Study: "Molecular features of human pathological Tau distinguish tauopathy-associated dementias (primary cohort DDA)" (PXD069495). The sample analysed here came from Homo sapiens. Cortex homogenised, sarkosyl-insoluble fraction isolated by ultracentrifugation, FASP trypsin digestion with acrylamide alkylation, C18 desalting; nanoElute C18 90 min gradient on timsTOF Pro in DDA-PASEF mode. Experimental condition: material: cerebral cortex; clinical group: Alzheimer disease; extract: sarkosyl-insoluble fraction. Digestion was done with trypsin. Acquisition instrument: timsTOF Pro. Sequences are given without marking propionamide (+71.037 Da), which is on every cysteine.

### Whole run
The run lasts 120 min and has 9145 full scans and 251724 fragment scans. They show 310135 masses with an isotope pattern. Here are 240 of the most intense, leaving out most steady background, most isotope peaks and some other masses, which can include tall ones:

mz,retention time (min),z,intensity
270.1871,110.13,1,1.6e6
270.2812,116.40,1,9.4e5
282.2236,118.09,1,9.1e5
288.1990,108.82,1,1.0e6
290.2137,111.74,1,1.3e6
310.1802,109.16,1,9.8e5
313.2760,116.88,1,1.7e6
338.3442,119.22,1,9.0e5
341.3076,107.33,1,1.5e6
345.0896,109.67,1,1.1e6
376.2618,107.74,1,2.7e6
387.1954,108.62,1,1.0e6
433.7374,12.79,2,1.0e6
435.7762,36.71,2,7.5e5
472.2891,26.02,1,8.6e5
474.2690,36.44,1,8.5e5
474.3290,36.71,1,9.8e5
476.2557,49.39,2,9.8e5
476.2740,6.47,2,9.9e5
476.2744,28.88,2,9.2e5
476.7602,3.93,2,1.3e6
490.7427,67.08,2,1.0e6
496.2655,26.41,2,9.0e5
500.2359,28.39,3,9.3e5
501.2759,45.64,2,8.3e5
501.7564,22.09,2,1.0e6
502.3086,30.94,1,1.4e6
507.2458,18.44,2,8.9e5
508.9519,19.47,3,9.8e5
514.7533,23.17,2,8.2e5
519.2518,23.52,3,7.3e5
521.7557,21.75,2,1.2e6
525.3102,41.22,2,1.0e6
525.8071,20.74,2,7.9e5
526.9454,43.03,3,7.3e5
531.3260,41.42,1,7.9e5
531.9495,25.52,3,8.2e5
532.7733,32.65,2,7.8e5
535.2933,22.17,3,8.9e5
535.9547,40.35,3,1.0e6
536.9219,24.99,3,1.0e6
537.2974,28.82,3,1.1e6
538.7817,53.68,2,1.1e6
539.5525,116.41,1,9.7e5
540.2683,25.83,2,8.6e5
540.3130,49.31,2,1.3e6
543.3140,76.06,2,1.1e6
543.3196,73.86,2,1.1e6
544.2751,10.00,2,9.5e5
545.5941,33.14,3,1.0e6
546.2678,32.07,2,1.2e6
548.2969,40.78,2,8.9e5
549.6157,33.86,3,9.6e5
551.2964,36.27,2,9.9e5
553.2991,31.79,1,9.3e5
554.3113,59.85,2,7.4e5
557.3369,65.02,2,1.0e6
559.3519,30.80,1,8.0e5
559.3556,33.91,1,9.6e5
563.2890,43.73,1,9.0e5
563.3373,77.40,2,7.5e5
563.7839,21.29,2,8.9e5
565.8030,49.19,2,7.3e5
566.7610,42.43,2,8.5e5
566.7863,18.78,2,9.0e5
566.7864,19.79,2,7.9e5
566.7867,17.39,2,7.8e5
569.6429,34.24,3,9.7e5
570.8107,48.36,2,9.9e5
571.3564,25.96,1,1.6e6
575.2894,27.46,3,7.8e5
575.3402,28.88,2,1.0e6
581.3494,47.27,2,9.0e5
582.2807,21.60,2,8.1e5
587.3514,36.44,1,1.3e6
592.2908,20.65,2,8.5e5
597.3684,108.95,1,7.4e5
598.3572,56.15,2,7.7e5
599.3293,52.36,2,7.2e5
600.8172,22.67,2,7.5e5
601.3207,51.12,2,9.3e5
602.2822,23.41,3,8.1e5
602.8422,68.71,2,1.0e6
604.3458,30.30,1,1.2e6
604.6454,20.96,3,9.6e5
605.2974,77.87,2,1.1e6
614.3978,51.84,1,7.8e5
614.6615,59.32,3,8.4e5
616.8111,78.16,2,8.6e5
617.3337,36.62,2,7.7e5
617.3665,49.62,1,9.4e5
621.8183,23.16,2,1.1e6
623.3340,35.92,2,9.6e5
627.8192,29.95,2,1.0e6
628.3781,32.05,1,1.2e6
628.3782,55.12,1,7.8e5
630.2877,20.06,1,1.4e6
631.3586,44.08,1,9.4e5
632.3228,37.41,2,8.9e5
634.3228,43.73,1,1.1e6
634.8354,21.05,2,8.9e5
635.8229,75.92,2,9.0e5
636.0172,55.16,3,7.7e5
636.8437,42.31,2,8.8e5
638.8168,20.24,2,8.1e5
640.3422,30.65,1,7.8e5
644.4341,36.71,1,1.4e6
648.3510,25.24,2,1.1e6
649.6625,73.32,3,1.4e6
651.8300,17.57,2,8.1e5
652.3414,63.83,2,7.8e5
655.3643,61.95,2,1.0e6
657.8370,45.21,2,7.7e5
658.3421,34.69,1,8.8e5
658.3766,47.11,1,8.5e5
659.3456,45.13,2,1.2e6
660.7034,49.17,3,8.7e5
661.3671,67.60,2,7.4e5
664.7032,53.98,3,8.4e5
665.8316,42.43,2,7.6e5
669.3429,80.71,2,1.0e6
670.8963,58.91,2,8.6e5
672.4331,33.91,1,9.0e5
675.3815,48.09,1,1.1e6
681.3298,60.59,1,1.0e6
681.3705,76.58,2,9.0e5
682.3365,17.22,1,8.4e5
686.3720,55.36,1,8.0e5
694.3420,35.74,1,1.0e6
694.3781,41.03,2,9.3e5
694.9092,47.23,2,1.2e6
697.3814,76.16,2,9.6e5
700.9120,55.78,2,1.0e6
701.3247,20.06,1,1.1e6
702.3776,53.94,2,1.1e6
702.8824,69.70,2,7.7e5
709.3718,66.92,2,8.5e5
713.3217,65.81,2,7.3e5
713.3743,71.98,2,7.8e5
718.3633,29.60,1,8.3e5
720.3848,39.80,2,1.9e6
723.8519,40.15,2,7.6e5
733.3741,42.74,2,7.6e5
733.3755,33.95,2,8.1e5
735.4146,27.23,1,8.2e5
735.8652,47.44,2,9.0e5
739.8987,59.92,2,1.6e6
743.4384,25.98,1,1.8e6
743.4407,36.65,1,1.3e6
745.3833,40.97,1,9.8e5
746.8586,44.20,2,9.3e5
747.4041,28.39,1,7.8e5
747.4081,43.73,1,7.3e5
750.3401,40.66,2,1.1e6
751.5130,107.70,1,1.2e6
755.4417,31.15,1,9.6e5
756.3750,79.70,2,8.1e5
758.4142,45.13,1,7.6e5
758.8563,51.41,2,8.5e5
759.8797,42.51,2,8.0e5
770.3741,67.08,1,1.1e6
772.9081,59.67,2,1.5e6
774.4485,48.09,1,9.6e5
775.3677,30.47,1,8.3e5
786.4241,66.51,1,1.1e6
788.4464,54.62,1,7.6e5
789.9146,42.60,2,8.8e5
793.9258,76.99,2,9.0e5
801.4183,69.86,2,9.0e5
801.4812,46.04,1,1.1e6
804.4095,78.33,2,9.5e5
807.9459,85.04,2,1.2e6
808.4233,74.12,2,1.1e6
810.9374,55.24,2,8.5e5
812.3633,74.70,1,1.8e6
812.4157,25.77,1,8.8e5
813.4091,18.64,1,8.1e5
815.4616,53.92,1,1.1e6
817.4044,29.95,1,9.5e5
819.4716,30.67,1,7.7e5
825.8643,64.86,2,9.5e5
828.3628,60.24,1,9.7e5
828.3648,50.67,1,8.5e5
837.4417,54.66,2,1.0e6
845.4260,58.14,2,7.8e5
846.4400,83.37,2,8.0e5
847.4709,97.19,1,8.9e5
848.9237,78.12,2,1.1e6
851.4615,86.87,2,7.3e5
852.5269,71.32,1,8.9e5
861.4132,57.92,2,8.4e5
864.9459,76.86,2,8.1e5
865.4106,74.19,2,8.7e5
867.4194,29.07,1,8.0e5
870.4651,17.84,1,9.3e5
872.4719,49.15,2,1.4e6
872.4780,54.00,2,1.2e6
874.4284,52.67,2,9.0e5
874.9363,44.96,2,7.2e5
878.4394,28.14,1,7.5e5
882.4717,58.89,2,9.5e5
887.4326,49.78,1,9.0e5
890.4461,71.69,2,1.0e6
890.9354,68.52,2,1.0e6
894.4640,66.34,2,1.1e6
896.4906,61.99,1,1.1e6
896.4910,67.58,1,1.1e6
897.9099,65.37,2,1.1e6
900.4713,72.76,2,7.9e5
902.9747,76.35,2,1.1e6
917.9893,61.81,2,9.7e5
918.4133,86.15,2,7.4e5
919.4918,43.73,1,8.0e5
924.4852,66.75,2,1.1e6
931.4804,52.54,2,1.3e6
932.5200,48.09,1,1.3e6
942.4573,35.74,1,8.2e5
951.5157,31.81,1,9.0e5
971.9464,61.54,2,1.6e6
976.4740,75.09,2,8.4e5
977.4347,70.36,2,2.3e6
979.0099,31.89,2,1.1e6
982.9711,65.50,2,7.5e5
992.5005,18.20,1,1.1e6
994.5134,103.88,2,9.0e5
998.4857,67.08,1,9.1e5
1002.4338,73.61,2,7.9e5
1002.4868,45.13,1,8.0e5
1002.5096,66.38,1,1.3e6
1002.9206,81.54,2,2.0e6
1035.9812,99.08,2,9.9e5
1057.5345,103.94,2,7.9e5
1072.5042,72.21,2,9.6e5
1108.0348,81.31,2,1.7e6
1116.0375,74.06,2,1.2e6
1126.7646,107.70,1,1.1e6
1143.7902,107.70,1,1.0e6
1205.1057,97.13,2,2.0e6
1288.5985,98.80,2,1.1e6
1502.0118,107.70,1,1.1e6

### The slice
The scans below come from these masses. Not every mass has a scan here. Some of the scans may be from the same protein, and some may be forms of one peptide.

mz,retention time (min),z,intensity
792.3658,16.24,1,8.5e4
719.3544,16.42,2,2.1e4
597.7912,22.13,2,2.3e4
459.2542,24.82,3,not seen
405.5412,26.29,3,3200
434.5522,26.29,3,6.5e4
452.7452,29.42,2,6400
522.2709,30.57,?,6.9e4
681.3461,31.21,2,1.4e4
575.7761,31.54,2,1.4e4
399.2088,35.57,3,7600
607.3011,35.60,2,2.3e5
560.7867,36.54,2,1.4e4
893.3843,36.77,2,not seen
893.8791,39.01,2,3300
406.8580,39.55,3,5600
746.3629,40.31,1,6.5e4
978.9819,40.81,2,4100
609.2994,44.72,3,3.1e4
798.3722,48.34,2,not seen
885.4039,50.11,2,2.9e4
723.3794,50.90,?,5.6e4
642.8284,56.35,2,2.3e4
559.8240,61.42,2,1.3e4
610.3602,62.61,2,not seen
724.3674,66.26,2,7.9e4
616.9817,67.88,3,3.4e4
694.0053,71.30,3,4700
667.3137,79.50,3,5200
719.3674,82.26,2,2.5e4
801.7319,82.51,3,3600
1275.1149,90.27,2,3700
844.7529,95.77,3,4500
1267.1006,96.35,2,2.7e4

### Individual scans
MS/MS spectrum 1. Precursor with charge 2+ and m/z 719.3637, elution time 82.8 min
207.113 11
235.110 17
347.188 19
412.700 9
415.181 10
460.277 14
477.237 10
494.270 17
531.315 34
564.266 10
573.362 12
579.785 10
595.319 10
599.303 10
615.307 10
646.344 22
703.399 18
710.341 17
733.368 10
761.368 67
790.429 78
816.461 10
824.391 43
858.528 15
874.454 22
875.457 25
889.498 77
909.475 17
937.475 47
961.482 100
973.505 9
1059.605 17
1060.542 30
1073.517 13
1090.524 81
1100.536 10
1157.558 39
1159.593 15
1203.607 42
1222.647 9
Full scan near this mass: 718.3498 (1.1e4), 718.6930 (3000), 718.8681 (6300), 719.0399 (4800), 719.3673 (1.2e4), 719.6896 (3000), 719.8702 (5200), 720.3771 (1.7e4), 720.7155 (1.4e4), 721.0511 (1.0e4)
Identified fragments: 347.188: y(3) +AEK | 460.277: y(4) +L | 531.315: y(5) +A | 646.344: y(6) +D | 761.368: y(7) +D | 874.454: y(8) +I | 961.482: y(9) +S | 1090.524: y(10) +E | 1203.607: y(11) +L | 235.110: b(2) +SF | 477.237: b(4) +LE | 564.266: b(5) +S | 1073.517: b(10)-H2O | 207.113: a(2) | 415.181: int IDDA | 875.457: y(8)+i
Best candidate: SFLESIDDALAEK - very high, 99%
Source protein: TGF-beta-activated kinase 1 and MAP3K7-binding protein 1 (TAB1, Q15750)

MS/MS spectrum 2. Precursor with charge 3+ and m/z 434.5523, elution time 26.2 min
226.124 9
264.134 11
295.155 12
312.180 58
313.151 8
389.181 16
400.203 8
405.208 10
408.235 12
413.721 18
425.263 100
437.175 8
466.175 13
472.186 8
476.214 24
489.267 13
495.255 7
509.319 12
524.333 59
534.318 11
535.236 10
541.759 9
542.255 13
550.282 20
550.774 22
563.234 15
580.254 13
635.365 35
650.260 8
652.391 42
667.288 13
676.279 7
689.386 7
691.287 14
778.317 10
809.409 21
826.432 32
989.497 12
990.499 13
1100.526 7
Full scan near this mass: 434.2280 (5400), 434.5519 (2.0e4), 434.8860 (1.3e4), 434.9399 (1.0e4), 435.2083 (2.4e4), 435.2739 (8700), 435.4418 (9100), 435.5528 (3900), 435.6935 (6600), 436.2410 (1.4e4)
Identified fragments: 312.180: y(2) +HR | 425.263: y(3) +I | 524.333: y(4) +V | 652.391: y(5) +Q | 826.432: y(6) +C | 413.721: y(6)^2 | 989.497: y(7) +Y | 495.255: y(7)^2 | 313.151: b(3) +SPQ | 476.214: b(4) +Y | 650.260: b(5) +C | 778.317: b(6) +Q | 295.155: y(2)-NH3 | 408.235: y(3)-NH3 | 635.365: y(5)-NH3 | 809.409: y(6)-NH3 | 405.208: y(6)-NH3^2 | 1100.526: y(8)-NH3 | 550.774: y(8)-NH3^2 | 389.181: int PQY | 466.175: int QYC | 691.287: int PQYCQ | 990.499: y(7)+i
Best candidate: SPQYCQVIHR - very high, 99%
Source protein: Methanethiol oxidase (SELENBP1, Q13228)

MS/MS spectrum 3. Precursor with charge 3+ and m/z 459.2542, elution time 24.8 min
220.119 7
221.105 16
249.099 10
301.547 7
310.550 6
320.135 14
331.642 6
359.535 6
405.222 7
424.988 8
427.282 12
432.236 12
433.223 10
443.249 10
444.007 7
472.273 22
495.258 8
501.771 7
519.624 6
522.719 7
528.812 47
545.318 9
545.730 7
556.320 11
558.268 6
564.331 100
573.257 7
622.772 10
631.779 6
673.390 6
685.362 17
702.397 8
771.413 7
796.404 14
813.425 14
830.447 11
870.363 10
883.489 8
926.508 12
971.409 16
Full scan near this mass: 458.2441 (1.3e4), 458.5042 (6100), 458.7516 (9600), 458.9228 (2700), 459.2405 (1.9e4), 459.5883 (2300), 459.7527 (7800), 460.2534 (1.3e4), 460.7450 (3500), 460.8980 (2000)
Identified fragments: 702.397: y(5) | 830.447: y(6) +Q | 472.273: y(7)^2 +L | 528.812: y(8)^2 +L | 564.331: y(9)^2 +A | 249.099: b(2) +[-17.0265]-QH | 320.135: b(3) +A | 433.223: b(4) +L | 427.282: y(3)-NH3 | 556.320: y(4)-NH3 | 685.362: y(5)-NH3 | 813.425: y(6)-NH3 | 926.508: y(7)-NH3 | 221.105: a(2) | 405.222: a(4)
Best candidate: [-17.0265]-QHALLQEELRR - very high, 99%
Source protein: Rho guanine nucleotide exchange factor 2 (ARHGEF2, Q92974)

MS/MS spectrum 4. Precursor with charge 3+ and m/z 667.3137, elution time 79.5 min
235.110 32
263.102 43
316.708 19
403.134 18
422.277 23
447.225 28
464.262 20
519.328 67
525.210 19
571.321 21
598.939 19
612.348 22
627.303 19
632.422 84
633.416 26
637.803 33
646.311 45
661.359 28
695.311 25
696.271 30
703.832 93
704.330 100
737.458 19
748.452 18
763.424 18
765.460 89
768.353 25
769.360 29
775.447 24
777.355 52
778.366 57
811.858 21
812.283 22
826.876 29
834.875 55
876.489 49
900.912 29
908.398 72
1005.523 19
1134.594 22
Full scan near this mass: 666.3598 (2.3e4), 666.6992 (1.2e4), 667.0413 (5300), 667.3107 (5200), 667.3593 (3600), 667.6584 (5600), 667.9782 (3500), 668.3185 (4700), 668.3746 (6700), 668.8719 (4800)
Identified fragments: 422.277: y(3) +FKK | 519.328: y(4) +P | 632.422: y(5) +L | 316.708: y(5)^2 | 876.489: y(7) +ED | 1005.523: y(8) +E | 646.311: y(11)^2 +GND | 703.832: y(12)^2 +N[+0.9840] | 777.355: y(13)^2 +F | 834.875: y(14)^2 +D | 908.398: y(15)^2 +F | 447.225: b(4) | 637.803: y(11)-NH3^2 | 695.311: y(12)-NH3^2 | 768.353: y(13)-H2O^2 | 235.110: int FD-CO | 263.102: int FD | 704.330: y(12)^2+i
Best candidate: ALFDFN[+0.9840]GNDEEDLPFKK - very high, 98%
Source protein: Adapter molecule crk (CRK, P46108)

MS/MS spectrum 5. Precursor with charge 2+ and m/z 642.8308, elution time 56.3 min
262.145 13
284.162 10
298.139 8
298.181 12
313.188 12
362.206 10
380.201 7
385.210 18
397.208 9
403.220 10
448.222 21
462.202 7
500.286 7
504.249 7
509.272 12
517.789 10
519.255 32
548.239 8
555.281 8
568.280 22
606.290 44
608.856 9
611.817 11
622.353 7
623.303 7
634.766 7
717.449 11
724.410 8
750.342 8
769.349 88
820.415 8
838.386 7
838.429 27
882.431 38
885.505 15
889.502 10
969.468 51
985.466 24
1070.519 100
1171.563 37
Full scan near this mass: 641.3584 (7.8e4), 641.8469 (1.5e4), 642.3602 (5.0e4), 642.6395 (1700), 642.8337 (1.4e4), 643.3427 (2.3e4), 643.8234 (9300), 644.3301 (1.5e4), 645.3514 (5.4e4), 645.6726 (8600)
Identified fragments: 262.145: y(2) +DK | 448.222: y(3) +W | 519.255: y(4) +A | 606.290: y(5) +S | 769.349: y(6) +Y | 882.431: y(7) +L | 969.468: y(8) +S | 1070.519: y(9) +T | 1171.563: y(10) +T | 403.220: b(4) | 298.181: b(3)-H2O | 385.210: b(4)-H2O
Best candidate: ITTSLYSAWDK - very high, 99%
Source protein: Methanethiol oxidase (SELENBP1, Q13228)

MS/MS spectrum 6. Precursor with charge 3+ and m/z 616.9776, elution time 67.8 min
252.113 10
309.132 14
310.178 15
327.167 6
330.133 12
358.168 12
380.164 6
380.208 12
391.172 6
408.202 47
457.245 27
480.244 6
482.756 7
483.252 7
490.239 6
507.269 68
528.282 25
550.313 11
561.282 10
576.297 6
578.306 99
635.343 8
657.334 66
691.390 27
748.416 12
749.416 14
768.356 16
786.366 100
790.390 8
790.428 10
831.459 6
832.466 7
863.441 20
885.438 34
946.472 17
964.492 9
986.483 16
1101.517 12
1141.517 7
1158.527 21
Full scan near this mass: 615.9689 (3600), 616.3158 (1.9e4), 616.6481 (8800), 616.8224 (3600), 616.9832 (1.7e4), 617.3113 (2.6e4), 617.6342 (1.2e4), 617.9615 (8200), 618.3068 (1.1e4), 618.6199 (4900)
Identified fragments: 310.178: y(2) +YK | 457.245: y(3) +F | 528.282: y(4) +A | 657.334: y(5) +E | 786.366: y(6) +E | 885.438: y(7) +V | 986.483: y(8) +T | 1101.517: y(9) +D | 1158.527: y(10) +G | 252.113: b(2) +NH | 309.132: b(3) +G | 408.202: b(4) +V | 507.269: b(5) +V | 578.306: b(6) +A | 691.390: b(7) +L | 748.416: b(8) +G | 863.441: b(9) +D | 964.492: b(10) +T | 482.756: b(10)^2 | 768.356: y(6)-H2O | 1141.517: y(10)-NH3 | 391.172: b(4)-NH3 | 490.239: b(5)-NH3 | 561.282: b(6)-NH3 | 946.472: b(10)-H2O | 380.208: a(4) | 550.313: a(6) | 330.133: int EEA
Best candidate: NHGVVALGDTVEEAFYK - very high, 99%
Source protein: Beta-adducin (ADD2, P35612)

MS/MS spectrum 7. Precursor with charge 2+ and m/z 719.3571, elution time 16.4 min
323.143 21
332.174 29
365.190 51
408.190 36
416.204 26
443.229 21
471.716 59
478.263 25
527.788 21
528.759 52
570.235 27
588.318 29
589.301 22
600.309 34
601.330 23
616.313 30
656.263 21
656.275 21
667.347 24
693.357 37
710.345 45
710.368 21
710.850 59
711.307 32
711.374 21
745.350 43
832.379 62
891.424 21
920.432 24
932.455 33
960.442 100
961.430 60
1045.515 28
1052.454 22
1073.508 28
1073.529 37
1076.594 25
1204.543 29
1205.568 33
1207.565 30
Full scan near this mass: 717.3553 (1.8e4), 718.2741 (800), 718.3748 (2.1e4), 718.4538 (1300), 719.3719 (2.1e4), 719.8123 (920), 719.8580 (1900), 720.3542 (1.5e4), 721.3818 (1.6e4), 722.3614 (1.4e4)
Identified fragments: 365.190: y(3) +MSK | 478.263: y(4) +L | 693.357: y(6) +SQ | 616.313: b(6) | 745.350: b(7) +E | 832.379: b(8) +S | 960.442: b(9) +Q | 1073.529: b(10) +L | 1204.543: b(11) +M | 588.318: y(5)-H2O | 589.301: y(5)-NH3 | 471.716: b(9)-H2O^2 | 528.759: b(10)-NH3^2 | 710.345: precursor-H2O^2 | 710.850: precursor-NH3^2
Best candidate: SRSPSTESQLMSK - very high, 99%
Source protein: Beta-adducin (ADD2, P35612)

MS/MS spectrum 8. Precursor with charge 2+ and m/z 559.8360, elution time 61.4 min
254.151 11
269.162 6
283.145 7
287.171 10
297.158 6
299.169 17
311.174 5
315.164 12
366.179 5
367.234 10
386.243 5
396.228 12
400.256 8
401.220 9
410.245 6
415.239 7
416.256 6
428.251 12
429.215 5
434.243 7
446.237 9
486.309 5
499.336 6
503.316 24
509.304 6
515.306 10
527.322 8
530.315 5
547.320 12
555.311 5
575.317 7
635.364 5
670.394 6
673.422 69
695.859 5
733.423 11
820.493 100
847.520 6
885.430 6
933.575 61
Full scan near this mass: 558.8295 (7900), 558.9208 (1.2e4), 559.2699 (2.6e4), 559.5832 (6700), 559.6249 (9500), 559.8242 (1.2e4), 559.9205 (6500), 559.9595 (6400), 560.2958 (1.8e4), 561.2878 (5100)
Identified fragments: 503.316: y(5) | 673.422: y(7) +LG | 820.493: y(8) +F | 933.575: y(9) +L | 299.169: b(3) +GQL | 446.237: b(4) +F | 429.215: b(4)-NH3 | 315.164: int LGGS
Best candidate: GQLFLGGSIVK - moderate, 80%
Source protein: Methanethiol oxidase (SELENBP1, Q13228), if the peptide is right

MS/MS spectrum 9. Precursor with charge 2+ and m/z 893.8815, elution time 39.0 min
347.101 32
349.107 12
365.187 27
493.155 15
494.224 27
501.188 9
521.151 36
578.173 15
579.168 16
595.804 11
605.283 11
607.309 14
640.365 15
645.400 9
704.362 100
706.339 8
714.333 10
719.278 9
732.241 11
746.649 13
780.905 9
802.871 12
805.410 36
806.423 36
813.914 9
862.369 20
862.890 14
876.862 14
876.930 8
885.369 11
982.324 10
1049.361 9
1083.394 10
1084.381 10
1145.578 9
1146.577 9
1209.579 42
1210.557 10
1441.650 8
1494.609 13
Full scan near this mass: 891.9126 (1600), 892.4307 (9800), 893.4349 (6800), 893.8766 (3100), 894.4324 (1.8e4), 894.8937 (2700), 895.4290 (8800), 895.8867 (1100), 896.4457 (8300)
Identified fragments: 365.187: y(3) +AM[+15.9949]K | 494.224: y(4) +E | 607.309: y(5) +L | 704.362: y(6) +P | 805.410: y(7) +T | 1209.579: y(11) | 605.283: y(11)^2 | 347.101: b(3) +CGN[+0.9840] | 521.151: b(4) +C | 578.173: b(5) +G | 732.241: b(7) +PG | 982.324: b(9) +YS | 1083.394: b(10) +T | 640.365: y(6)-CH4SO | 1145.578: y(11)-CH4SO | 493.155: a(4) | 885.369: precursor-NH3^2 | 1146.577: y(11)-CH4SO+i
Best candidate: CGN[+0.9840]CGPGYSTPLEAM[+15.9949]K - very high, 98%
Source protein: Methanethiol oxidase (SELENBP1, Q13228)

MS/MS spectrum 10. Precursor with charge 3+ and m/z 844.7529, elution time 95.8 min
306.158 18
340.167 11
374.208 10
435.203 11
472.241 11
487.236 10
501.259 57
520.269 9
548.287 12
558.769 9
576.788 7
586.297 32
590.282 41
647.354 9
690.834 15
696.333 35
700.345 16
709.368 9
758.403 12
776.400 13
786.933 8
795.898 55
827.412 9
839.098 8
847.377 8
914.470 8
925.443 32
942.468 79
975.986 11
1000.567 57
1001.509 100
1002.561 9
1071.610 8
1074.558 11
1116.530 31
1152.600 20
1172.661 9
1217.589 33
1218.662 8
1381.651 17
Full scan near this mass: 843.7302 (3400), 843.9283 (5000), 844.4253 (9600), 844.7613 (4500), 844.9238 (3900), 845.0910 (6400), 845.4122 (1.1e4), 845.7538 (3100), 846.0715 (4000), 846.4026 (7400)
Identified fragments: 306.158: y(2) +MR | 435.203: y(3) +E | 548.287: y(4) +L | 647.354: y(5) +V | 776.400: y(6) +E | 1001.509: y(8) +PQ | 501.259: y(8)^2 | 1116.530: y(9) +D | 558.769: y(9)^2 | 1217.589: y(10) +T | 690.834: y(11)^2 +Y | 795.898: y(13)^2 +PL | 696.333: b(6) | 942.468: b(8) +FV | 1152.600: b(10) +PL | 925.443: b(8)-NH3 | 914.470: a(8) | 374.208: int PLY | 586.297: int PNQFV | 590.282: int PLYTD
Best candidate: IENPNQFVPLYTDPQEVLEMR - very high, 99%
Source protein: Beta-adducin (ADD2, P35612)

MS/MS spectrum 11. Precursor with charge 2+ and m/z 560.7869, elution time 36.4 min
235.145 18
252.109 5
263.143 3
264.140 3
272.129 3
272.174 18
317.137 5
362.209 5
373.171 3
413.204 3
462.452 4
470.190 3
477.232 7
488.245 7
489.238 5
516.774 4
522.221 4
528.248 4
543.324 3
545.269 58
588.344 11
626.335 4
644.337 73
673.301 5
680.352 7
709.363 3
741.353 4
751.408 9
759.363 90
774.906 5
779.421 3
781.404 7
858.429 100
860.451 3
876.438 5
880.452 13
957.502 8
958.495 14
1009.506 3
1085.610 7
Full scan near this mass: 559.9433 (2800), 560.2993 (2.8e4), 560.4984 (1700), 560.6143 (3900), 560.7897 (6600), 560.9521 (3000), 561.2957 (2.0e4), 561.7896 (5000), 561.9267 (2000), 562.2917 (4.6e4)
Identified fragments: 272.174: y(2) +PR | 488.245: y(4) +SE | 545.269: y(5) +G | 644.337: y(6) +V | 759.363: y(7) +D | 858.429: y(8) +V | 957.502: y(9) +V | 263.143: b(2) +YV | 362.209: b(3) +V | 477.232: b(4) +D | 528.248: y(5)-NH3 | 626.335: y(6)-H2O | 741.353: y(7)-H2O | 235.145: a(2) | 373.171: int VGSE
Best candidate: YVVDVGSEPR - very high, 99%
Source protein: Methanethiol oxidase (SELENBP1, Q13228)

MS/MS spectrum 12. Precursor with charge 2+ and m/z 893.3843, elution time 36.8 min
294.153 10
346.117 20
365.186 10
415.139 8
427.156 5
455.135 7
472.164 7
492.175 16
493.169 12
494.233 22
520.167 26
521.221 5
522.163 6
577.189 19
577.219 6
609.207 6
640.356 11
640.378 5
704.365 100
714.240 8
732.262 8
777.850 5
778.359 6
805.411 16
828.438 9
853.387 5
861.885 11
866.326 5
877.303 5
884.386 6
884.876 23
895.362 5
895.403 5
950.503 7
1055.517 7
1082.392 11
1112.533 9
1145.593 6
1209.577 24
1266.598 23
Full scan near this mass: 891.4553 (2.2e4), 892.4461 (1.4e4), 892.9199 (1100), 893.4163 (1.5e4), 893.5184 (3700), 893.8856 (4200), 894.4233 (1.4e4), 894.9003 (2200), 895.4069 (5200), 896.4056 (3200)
Compared with scan 9, this peptide measures about 0.99 Da lighter. The peaks in common include that scan's y(3), y(4), y(6), y(7) and y(11). Shifted by that mass: scan 9's b(3) to 346.117, b(4) to 520.167, b(5) to 577.189, b(10) to 1082.392.
Identified fragments: 294.153: y(2) +M[+15.9949]K | 365.186: y(3) +A | 494.233: y(4) +E | 704.365: y(6) +PL | 805.411: y(7) +T | 1055.517: y(9) +YS | 1112.533: y(10) +G | 1209.577: y(11) +P | 1266.598: y(12) +G | 777.850: y(14)^2 +NC | 346.117: b(3) +CGN | 520.167: b(4) +C | 577.189: b(5) +G | 1082.392: b(10) | 714.240: b(7)-NH3 | 877.303: b(8)-NH3 | 884.386: precursor-H2O^2 | 884.876: precursor-NH3^2 | 778.359: y(14)^2+i
Best candidate: CGNCGPGYSTPLEAM[+15.9949]K - very high, 99%
Source protein: Methanethiol oxidase (SELENBP1, Q13228)

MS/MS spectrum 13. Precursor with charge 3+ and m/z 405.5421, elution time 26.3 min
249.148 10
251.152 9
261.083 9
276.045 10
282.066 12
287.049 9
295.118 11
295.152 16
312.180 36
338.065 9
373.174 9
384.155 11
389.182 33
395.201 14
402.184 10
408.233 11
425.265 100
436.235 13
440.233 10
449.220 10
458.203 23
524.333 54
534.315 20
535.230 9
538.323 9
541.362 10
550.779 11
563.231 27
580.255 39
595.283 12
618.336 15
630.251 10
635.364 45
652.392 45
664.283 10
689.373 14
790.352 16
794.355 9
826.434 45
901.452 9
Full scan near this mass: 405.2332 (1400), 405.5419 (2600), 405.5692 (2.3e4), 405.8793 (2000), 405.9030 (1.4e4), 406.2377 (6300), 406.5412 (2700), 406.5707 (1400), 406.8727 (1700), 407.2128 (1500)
Relative to scan 2, the neutral mass is about 87.03 Da lighter. The two peak together, so the shorter may have broken off the longer in the ion source. Shared peaks include scan 2's y(2), y(3), y(4), y(5) and y(6). Moved by the same mass: that scan's b(4) to 389.182 (b(3) here), b(5) to 563.231 (b(4) here).
Identified fragments: 312.180: y(2) +HR | 425.265: y(3) +I | 524.333: y(4) +V | 652.392: y(5) +Q | 826.434: y(6) +C | 389.182: b(3) +PQY | 563.231: b(4) +C | 790.352: b(6) +QV | 295.152: y(2)-NH3 | 408.233: y(3)-NH3 | 635.364: y(5)-NH3 | 550.779: y(8)-NH3^2 | 251.152: int IH | 402.184: int CQV
Best candidate: PQYCQVIHR - very high, 99%
Source protein: Methanethiol oxidase (SELENBP1, Q13228)

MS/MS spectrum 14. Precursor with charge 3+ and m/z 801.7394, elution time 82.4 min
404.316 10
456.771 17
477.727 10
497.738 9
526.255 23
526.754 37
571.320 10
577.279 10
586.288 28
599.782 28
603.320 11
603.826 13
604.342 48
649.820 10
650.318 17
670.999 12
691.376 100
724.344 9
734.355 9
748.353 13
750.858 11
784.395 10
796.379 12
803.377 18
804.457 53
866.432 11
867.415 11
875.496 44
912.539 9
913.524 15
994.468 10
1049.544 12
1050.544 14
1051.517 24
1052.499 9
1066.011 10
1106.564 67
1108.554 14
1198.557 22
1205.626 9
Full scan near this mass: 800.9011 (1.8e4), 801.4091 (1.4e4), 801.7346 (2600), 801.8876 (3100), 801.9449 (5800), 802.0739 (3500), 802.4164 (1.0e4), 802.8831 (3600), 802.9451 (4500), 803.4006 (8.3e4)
Identified fragments: 604.342: y(5) | 691.376: y(6) +S | 804.457: y(7) +L | 875.496: y(8) +A | 1049.544: y(9) +C | 1106.564: y(10) +G | 1205.626: y(11) +V | 603.320: y(11)^2 | 724.344: b(6) | 994.468: b(9) +AAQ | 497.738: b(9)^2 | 526.255: b(10)^2 +G | 1198.557: b(11) +F | 599.782: b(11)^2 | 603.826: y(11)^2+i | 1050.544: y(9)+i
Best candidate: FLHNPDAAQGFVGCALSSTIQR - very high, 99%
Source protein: Methanethiol oxidase (SELENBP1, Q13228)

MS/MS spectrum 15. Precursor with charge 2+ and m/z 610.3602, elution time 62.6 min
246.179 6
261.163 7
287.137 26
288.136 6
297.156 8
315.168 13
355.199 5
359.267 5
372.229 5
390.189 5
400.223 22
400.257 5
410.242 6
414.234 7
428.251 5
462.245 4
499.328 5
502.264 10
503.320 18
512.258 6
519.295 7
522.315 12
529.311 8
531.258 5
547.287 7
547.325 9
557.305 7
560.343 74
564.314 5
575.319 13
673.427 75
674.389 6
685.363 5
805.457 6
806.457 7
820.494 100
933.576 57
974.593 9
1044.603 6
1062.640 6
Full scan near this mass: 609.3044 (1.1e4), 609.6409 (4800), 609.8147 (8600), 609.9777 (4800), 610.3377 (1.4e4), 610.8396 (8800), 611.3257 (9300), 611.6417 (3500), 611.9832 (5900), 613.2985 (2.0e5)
Identified fragments: 246.179: y(2) +VK | 359.267: y(3) +I | 503.320: y(5) +GS | 560.343: y(6) +G | 673.427: y(7) +L | 820.494: y(8) +F | 933.576: y(9) +L | 287.137: b(3) +TGQ | 400.223: b(4) +L | 547.287: b(5) +F | 1044.603: y(10)-NH3 | 522.315: y(10)-H2O^2 | 519.295: a(5) | 315.168: int LGGS
Best candidate: TGQLFLGGSIVK - very high, 99%
Source protein: Methanethiol oxidase (SELENBP1, Q13228)

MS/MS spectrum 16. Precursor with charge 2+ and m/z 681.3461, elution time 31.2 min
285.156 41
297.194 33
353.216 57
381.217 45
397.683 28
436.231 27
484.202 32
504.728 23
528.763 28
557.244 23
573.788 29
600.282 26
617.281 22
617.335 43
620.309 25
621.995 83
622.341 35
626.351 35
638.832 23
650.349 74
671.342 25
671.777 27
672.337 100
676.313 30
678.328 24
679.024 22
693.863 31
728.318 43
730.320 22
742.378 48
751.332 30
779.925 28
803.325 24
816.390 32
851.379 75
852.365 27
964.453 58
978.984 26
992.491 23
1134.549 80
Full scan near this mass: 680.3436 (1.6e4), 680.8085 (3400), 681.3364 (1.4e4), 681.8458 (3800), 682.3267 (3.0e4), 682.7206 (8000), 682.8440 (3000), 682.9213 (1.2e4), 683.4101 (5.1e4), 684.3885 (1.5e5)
Identified fragments: 620.309: y(5) | 851.379: y(7) +CG | 964.453: y(8) +I | 1134.549: y(10) +GI | 285.156: b(3) +QVG | 742.378: b(7) | 381.217: b(4)-NH3 | 672.337: precursor-H2O^2
Best candidate: QVGIICGQESTR - high, 90%
Source protein: TGF-beta-activated kinase 1 and MAP3K7-binding protein 1 (TAB1, Q15750)

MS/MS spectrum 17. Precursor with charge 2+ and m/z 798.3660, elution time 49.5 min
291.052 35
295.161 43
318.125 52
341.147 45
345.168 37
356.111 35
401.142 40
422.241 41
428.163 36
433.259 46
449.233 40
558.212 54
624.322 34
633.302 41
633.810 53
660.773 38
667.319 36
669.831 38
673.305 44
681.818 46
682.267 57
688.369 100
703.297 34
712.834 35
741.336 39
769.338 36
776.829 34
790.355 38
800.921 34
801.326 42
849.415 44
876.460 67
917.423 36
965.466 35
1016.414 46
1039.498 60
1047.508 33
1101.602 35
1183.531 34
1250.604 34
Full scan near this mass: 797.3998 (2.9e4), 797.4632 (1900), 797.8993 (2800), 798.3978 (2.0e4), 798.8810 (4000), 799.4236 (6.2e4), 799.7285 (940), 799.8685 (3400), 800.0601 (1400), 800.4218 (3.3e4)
Identified fragments: 688.369: y(6) | 876.460: y(8) +ST | 1039.498: y(9) +Y | 1250.604: y(12) +GPG | 712.834: y(13)^2 +C | 318.125: a(3)
Best candidate: GNCGPGYSTPLEAMK - high, 85%
Source protein: Methanethiol oxidase (SELENBP1, Q13228)

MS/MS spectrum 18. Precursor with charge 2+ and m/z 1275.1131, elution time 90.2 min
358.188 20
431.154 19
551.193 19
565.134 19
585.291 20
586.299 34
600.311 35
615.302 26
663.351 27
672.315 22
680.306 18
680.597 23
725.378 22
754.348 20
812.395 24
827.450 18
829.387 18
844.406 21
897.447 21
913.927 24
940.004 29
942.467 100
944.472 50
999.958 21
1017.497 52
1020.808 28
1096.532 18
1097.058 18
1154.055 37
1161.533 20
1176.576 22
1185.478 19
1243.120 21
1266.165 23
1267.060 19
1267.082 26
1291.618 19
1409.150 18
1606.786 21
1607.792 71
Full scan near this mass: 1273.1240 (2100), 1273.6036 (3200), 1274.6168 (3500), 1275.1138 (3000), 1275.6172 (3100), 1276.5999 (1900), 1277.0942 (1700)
Identified fragments: none made
Best candidate: unassigned

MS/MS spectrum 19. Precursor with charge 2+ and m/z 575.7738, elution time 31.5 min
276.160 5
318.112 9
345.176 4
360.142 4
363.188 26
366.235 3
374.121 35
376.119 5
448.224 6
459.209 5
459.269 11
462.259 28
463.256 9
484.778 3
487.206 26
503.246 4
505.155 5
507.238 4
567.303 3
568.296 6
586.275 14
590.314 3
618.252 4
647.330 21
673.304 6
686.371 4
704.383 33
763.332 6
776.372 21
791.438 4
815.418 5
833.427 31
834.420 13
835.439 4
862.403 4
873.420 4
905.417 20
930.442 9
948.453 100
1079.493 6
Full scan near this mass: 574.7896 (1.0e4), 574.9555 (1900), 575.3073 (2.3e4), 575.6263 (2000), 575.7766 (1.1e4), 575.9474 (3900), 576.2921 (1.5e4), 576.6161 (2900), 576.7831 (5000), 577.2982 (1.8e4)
Identified fragments: 363.188: y(3) +SEK | 462.259: y(4) +V | 704.383: y(6) +EI | 833.427: y(7) +E | 948.453: y(8) +D | 1079.493: y(9) +M | 318.112: b(3) +AMD | 345.176: y(3)-H2O | 686.371: y(6)-H2O | 815.418: y(7)-H2O | 930.442: y(8)-H2O | 374.121: int DEE | 376.119: int MDE | 487.206: int DEEI
Best candidate: AMDEEIVSEK - very high, 99%
Source protein: Sodium/hydrogen exchanger 6 (SLC9A6, Q92581)

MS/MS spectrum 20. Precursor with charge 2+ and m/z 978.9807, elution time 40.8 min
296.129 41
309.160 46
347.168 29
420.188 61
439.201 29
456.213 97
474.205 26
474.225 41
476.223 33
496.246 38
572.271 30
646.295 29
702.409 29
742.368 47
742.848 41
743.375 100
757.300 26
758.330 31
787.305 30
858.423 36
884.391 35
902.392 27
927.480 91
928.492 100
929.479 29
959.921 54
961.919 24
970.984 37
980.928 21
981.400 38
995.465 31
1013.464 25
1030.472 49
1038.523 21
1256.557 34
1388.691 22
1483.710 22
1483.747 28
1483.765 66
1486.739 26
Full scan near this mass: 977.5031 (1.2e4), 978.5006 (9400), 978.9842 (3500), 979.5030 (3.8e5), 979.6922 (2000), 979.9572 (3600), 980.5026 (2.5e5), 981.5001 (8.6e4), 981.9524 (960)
Identified fragments: 347.168: y(3) +N[+0.9840]GR | 927.480: y(9) | 1483.747: y(14) | 742.368: y(14)^2 | 474.225: b(5) | 902.392: b(9) | 1030.472: b(10) +Q | 1256.557: b(12) +PE | 1038.523: y(10)-NH3 | 456.213: b(5)-H2O | 884.391: b(9)-H2O
Best candidate: AATTEPETTQPEGVVVN[+0.9840]GR - low, 60%
Source protein: Beta-adducin (ADD2, P35612), if the peptide is right

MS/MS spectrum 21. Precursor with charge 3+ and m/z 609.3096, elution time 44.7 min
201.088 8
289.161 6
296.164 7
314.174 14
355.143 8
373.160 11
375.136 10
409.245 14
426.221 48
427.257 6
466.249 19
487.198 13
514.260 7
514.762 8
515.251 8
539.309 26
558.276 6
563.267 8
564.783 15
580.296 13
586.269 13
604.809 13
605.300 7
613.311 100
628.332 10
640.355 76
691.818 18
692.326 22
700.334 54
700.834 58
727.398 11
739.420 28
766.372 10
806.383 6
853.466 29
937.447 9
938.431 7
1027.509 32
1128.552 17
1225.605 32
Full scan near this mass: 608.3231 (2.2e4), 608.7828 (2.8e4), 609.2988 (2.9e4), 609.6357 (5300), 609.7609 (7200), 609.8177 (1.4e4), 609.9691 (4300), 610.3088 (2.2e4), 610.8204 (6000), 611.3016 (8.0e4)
Identified fragments: 289.161: y(2) +NR | 426.221: y(3) +H | 539.309: y(4) +I | 640.355: y(5) +T | 739.420: y(6) +V | 853.466: y(7) +N | 1027.509: y(8) +C | 514.260: y(8)^2 | 1128.552: y(9) +T | 564.783: y(9)^2 | 1225.605: y(10) +P | 613.311: y(10)^2 | 700.334: y(11)^2 +C | 201.088: b(2) +EA | 314.174: b(3) +L | 427.257: b(4) +I | 691.818: y(11)-NH3^2 | 296.164: b(3)-H2O | 409.245: b(4)-H2O | 487.198: int PTCN | 586.269: int PTCNV | 514.762: y(8)^2+i | 692.326: y(11)-NH3^2+i | 700.834: y(11)^2+i
Best candidate: EALICPTCNVTIHNR - very high, 99%
Source protein: Rho guanine nucleotide exchange factor 2 (ARHGEF2, Q92974)

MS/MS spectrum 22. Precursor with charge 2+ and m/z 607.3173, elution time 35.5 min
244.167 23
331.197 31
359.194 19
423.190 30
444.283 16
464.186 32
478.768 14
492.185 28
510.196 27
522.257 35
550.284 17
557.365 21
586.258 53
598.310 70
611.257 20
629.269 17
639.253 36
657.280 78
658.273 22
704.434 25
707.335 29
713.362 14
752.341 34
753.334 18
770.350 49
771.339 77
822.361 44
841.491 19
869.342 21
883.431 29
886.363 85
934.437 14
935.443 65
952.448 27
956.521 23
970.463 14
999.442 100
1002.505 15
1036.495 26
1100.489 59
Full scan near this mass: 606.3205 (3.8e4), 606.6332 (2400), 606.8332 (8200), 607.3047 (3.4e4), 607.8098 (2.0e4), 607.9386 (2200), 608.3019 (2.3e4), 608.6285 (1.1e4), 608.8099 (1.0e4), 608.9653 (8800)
Identified fragments: 244.167: y(2) +PK | 331.197: y(3) +S | 444.283: y(4) +I | 557.365: y(5) +L | 704.434: y(6) +F | 841.491: y(7) +H | 956.521: y(8) +D | 478.768: y(8)^2 | 510.196: b(4) | 770.350: b(6) +FL | 883.431: b(7) +I | 970.463: b(8) +S | 492.185: b(4)-H2O | 639.253: b(5)-H2O | 752.341: b(6)-H2O | 952.448: b(8)-H2O | 598.310: precursor-H2O^2
Best candidate: EQDHFLISPK - very high, 99%
Source protein: Beta-adducin (ADD2, P35612)

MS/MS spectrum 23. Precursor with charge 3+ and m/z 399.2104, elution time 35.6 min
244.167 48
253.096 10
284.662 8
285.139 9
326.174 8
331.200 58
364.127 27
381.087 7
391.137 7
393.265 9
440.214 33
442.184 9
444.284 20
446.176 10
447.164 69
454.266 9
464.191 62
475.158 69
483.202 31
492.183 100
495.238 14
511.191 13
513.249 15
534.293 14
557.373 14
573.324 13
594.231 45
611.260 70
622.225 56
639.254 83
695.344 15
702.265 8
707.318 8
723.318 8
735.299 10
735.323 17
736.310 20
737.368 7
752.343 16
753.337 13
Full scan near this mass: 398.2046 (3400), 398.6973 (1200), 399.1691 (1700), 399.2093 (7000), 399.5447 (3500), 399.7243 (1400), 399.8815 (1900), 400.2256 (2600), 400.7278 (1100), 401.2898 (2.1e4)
Compared with scan 22, the neutral mass is about 18.01 Da lighter. Recurring here: that scan's y(2), y(3), y(4) and y(5). Shifted by that mass: that scan's b(4) to 492.183, b(6) to 752.343.
Identified fragments: 244.167: y(2) +PK | 331.200: y(3) +S | 444.284: y(4) +I | 557.373: y(5) +L | 492.183: b(4) | 639.254: b(5) +F | 752.343: b(6) +L | 475.158: b(4)-NH3 | 622.225: b(5)-NH3 | 735.323: b(6)-NH3 | 464.191: a(4) | 611.260: a(5) | 253.096: int DH | 513.249: int DHFL
Best candidate: [-18.0106]-EQDHFLISPK - low, 55%
Source protein: Beta-adducin (ADD2, P35612), if the peptide is right

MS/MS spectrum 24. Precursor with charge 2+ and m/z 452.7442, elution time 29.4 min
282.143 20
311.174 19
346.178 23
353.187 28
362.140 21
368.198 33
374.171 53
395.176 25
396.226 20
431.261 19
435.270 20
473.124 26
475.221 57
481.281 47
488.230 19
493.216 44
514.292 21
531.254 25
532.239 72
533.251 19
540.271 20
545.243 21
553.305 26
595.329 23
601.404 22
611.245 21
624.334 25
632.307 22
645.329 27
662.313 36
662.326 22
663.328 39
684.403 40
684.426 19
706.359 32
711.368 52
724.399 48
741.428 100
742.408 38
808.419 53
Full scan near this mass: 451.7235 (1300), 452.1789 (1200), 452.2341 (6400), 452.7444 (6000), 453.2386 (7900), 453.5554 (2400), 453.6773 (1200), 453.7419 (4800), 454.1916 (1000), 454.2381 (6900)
Identified fragments: none made
Best candidate: unidentified

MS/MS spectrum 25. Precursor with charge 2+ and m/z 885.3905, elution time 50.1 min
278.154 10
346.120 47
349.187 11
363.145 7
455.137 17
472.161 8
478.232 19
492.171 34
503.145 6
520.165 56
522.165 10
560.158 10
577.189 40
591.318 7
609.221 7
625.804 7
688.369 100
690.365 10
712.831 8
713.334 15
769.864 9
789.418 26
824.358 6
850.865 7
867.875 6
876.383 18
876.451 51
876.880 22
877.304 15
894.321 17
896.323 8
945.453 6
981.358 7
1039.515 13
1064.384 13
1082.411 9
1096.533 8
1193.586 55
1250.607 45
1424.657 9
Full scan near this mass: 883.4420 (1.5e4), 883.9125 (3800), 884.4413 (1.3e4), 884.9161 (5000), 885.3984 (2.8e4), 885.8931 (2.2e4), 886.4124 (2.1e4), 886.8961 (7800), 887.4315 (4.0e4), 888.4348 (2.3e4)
Against scan 12, this peptide measures about 15.99 Da lighter. The peaks in common include that scan's b(3), b(4), b(5) and b(10). Shifted by that mass: scan 12's y(6) to 688.369, y(7) to 789.418, y(9) to 1039.515, y(10) to 1096.533, y(11) to 1193.586.
Identified fragments: 278.154: y(2) +MK | 349.187: y(3) +A | 478.232: y(4) +E | 591.318: y(5) +L | 688.369: y(6) +P | 789.418: y(7) +T | 876.451: y(8) +S | 1039.515: y(9) +Y | 1096.533: y(10) +G | 1193.586: y(11) +P | 1250.607: y(12) +G | 625.804: y(12)^2 | 1424.657: y(13) +C | 712.831: y(13)^2 | 769.864: y(14)^2 +N | 346.120: b(3) +CGN | 520.165: b(4) +C | 577.189: b(5) +G | 894.321: b(8) +PGY | 981.358: b(9) +S | 1082.411: b(10) +T | 503.145: b(4)-NH3 | 560.158: b(5)-NH3 | 877.304: b(8)-NH3 | 1064.384: b(10)-H2O | 492.171: a(4) | 876.383: precursor-H2O^2 | 876.880: precursor-NH3^2
Best candidate: CGNCGPGYSTPLEAMK - very high, 99%
Source protein: Methanethiol oxidase (SELENBP1, Q13228)

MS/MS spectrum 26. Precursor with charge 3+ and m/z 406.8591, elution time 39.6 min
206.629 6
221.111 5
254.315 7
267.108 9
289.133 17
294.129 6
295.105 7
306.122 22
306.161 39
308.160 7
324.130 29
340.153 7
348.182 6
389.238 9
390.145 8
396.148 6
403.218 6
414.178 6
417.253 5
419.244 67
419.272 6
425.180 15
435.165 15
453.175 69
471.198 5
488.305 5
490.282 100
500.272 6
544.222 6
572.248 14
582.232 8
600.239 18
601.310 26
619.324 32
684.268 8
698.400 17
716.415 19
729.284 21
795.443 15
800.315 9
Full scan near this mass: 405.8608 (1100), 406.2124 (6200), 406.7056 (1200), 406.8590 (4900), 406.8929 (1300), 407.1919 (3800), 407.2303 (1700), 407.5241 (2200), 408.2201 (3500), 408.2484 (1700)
Identified fragments: 306.161: y(2) +MR | 419.244: y(3) +L | 490.282: y(4) +A | 619.324: y(5) +E | 324.130: b(3) +GEH | 453.175: b(4) +E | 600.239: b(5) +F | 729.284: b(6) +E | 800.315: b(7) +A | 289.133: y(2)-NH3 | 601.310: y(5)-H2O | 306.122: b(3)-H2O | 435.165: b(4)-H2O | 582.232: b(5)-H2O | 425.180: a(4) | 572.248: a(5) | 267.108: int EH | 414.178: int HEF
Best candidate: GEHEFEALMR - very high, 99%
Source protein: Beta-adducin (ADD2, P35612)

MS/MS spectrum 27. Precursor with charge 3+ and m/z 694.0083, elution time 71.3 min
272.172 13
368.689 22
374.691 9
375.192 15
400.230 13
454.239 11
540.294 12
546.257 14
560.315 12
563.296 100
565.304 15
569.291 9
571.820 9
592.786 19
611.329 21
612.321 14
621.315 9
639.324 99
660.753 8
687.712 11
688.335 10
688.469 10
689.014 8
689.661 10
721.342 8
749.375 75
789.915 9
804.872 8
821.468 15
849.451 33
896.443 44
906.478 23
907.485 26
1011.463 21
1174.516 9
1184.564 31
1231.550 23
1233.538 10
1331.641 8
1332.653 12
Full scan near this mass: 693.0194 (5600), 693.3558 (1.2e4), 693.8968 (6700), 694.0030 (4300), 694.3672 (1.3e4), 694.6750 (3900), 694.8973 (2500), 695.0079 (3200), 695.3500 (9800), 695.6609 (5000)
Identified fragments: 272.172: y(2) +PR | 400.230: y(3) +Q | 563.296: y(4) +Y | 749.375: y(5) +W | 375.192: y(5)^2 | 896.443: y(6) +F | 1011.463: y(7) +D | 1174.516: y(8) +Y | 1231.550: y(9) +G | 721.342: y(11)^2 +PL | 639.324: b(7) | 368.689: b(8)^2 +P | 849.451: b(9) +L | 906.478: b(10) +G | 1184.564: b(12) +YD | 592.786: b(12)^2 | 1331.641: b(13) +F | 546.257: y(4)-NH3 | 621.315: b(7)-H2O | 611.329: a(7) | 688.335: precursor-NH3^3 | 907.485: b(10)+i | 1332.653: b(13)+i
Best candidate: ERPGGAAPLGYDFWYQPR - very high, 99%
Source protein: Methanethiol oxidase (SELENBP1, Q13228)

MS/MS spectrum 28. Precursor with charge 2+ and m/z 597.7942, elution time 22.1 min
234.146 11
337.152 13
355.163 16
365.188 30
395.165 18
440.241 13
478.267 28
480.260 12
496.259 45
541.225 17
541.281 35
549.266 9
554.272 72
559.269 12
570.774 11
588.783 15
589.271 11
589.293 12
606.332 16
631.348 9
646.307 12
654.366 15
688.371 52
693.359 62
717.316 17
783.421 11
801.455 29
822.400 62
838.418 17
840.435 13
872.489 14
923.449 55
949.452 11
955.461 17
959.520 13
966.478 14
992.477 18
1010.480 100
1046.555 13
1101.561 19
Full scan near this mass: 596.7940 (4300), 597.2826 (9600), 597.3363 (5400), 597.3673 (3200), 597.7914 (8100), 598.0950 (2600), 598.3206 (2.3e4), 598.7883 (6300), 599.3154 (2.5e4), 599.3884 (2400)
Relative to scan 7, the neutral mass is about 243.13 Da lighter. Recurring here: scan 7's y(3), y(4) and y(6). Moved by the same mass: scan 7's b(9) to 717.316 (b(7) here).
Identified fragments: 234.146: y(2) +SK | 365.188: y(3) +M | 478.267: y(4) +L | 606.332: y(5) +Q | 693.359: y(6) +S | 822.400: y(7) +E | 923.449: y(8) +T | 1010.480: y(9) +S | 554.272: y(10)^2 +P | 717.316: b(7) | 589.293: y(5)-NH3 | 992.477: y(9)-H2O | 355.163: b(4)-H2O | 588.783: precursor-H2O^2 | 589.271: precursor-NH3^2
Best candidate: SPSTESQLMSK - very high, 99%
Source protein: Beta-adducin (ADD2, P35612)

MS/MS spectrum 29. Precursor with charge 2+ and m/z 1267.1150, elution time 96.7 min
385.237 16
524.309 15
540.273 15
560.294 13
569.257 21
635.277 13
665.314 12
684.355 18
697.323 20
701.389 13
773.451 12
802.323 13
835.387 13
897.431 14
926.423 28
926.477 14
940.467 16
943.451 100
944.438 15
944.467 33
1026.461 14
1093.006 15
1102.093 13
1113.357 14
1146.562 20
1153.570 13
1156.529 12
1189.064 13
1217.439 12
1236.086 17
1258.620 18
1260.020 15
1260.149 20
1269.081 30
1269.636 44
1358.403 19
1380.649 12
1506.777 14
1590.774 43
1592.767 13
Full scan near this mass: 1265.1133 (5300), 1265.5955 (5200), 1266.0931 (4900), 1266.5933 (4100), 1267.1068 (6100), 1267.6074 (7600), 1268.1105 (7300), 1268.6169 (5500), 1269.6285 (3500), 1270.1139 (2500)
Identified fragments: 1380.649: y(11) | 1590.774: y(13) +PL | 569.257: b(5) | 697.323: b(6) +Q | 943.451: b(8) +FV | 1153.570: b(10) +PL | 926.423: b(8)-NH3 | 1258.620: precursor-NH3^2
Best candidate: IENPN[+0.9840]QFVPLYTDPQEVLEMR - very low, 30%; alternatively IEN[+0.9840]PNQFVPLYTDPQEVLEMR - very low, 15%
Source protein: Beta-adducin (ADD2, P35612), if the peptide is right

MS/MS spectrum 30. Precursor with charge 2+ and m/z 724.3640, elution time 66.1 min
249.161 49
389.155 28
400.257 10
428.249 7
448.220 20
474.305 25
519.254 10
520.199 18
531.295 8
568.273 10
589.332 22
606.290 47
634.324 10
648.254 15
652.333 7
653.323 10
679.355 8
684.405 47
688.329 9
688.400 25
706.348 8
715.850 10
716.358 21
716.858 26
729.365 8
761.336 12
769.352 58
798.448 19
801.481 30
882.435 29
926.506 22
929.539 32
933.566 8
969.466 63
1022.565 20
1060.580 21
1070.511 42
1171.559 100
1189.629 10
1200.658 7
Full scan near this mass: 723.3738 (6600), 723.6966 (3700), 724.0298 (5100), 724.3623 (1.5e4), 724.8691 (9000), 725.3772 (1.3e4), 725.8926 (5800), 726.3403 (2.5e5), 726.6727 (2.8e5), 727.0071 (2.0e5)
Compared with scan 5, the neutral mass is about 163.07 Da heavier. Shared peaks include that scan's y(3), y(4), y(5), y(6), y(7), y(8), y(9) and y(10).
Identified fragments: 448.220: y(3) +WDK | 519.254: y(4) +A | 606.290: y(5) +S | 769.352: y(6) +Y | 882.435: y(7) +L | 969.466: y(8) +S | 1070.511: y(9) +T | 1171.559: y(10) +T | 679.355: b(6) | 634.324: y(11)-NH3^2 | 249.161: a(2) | 715.850: precursor-NH3^2
Best candidate: YITTSLYSAWDK - very high, 99%
Source protein: Methanethiol oxidase (SELENBP1, Q13228)

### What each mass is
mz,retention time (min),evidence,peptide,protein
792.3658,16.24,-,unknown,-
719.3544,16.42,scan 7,SRSPSTESQLMSK,ADD2
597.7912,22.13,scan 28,SPSTESQLMSK,ADD2
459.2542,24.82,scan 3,[-17.0265]-QHALLQEELRR,ARHGEF2
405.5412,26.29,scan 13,PQYCQVIHR,SELENBP1
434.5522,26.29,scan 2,SPQYCQVIHR,SELENBP1
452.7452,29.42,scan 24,unknown,-
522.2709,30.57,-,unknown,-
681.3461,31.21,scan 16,QVGIICGQESTR,TAB1
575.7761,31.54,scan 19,AMDEEIVSEK,SLC9A6
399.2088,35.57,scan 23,[-18.0106]-EQDHFLISPK (uncertain),"ADD2, if the peptide is right"
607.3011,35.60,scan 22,EQDHFLISPK,ADD2
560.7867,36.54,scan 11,YVVDVGSEPR,SELENBP1
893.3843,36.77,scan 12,CGNCGPGYSTPLEAM[+15.9949]K,SELENBP1
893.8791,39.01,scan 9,CGN[+0.9840]CGPGYSTPLEAM[+15.9949]K,SELENBP1
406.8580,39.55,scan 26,GEHEFEALMR,ADD2
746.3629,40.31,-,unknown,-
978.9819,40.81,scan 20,AATTEPETTQPEGVVVN[+0.9840]GR (uncertain),"ADD2, if the peptide is right"
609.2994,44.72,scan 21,EALICPTCNVTIHNR,ARHGEF2
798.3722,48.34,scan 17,GNCGPGYSTPLEAMK,SELENBP1
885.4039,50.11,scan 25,CGNCGPGYSTPLEAMK,SELENBP1
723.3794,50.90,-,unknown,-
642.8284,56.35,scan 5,ITTSLYSAWDK,SELENBP1
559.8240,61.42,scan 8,GQLFLGGSIVK (uncertain),"SELENBP1, if the peptide is right"
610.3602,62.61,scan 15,TGQLFLGGSIVK,SELENBP1
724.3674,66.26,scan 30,YITTSLYSAWDK,SELENBP1
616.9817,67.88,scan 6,NHGVVALGDTVEEAFYK,ADD2
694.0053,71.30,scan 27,ERPGGAAPLGYDFWYQPR,SELENBP1
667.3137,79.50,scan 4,ALFDFN[+0.9840]GNDEEDLPFKK,CRK
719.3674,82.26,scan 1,SFLESIDDALAEK,TAB1
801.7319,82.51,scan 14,FLHNPDAAQGFVGCALSSTIQR,SELENBP1
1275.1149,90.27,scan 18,unknown,-
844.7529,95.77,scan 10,IENPNQFVPLYTDPQEVLEMR,ADD2
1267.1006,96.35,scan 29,IENPN[+0.9840]QFVPLYTDPQEVLEMR (only a guess),"ADD2, if the peptide is right"

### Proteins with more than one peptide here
- Scans 1 and 16: 2 peptides of TGF-beta-activated kinase 1 and MAP3K7-binding protein 1 (TAB1, Q15750). These scans cover residues 116-128 and 230-241 of its 504 residues.
- Scans 2, 5, 9, 11, 12, 13, 14, 15, 17, 25, 27 and 30: 10 peptides of Methanethiol oxidase (SELENBP1, Q13228). These scans cover residues 5-20, 53-62, 105-114, 178-195, 255-276, 346-357 and 400-411 of its 472 residues. Scan 8 may belong here too.
- Scans 3 and 21: 2 peptides of Rho guanine nucleotide exchange factor 2 (ARHGEF2, Q92974). These scans cover residues 64-78 and 810-820 of its 986 residues.
- Scans 6, 7, 10, 22, 26 and 28: 6 peptides of Beta-adducin (ADD2, P35612). These scans cover residues 164-173, 289-305, 361-370, 479-499 and 528-540 of its 726 residues. Scans 20, 23 and 29 may belong here too.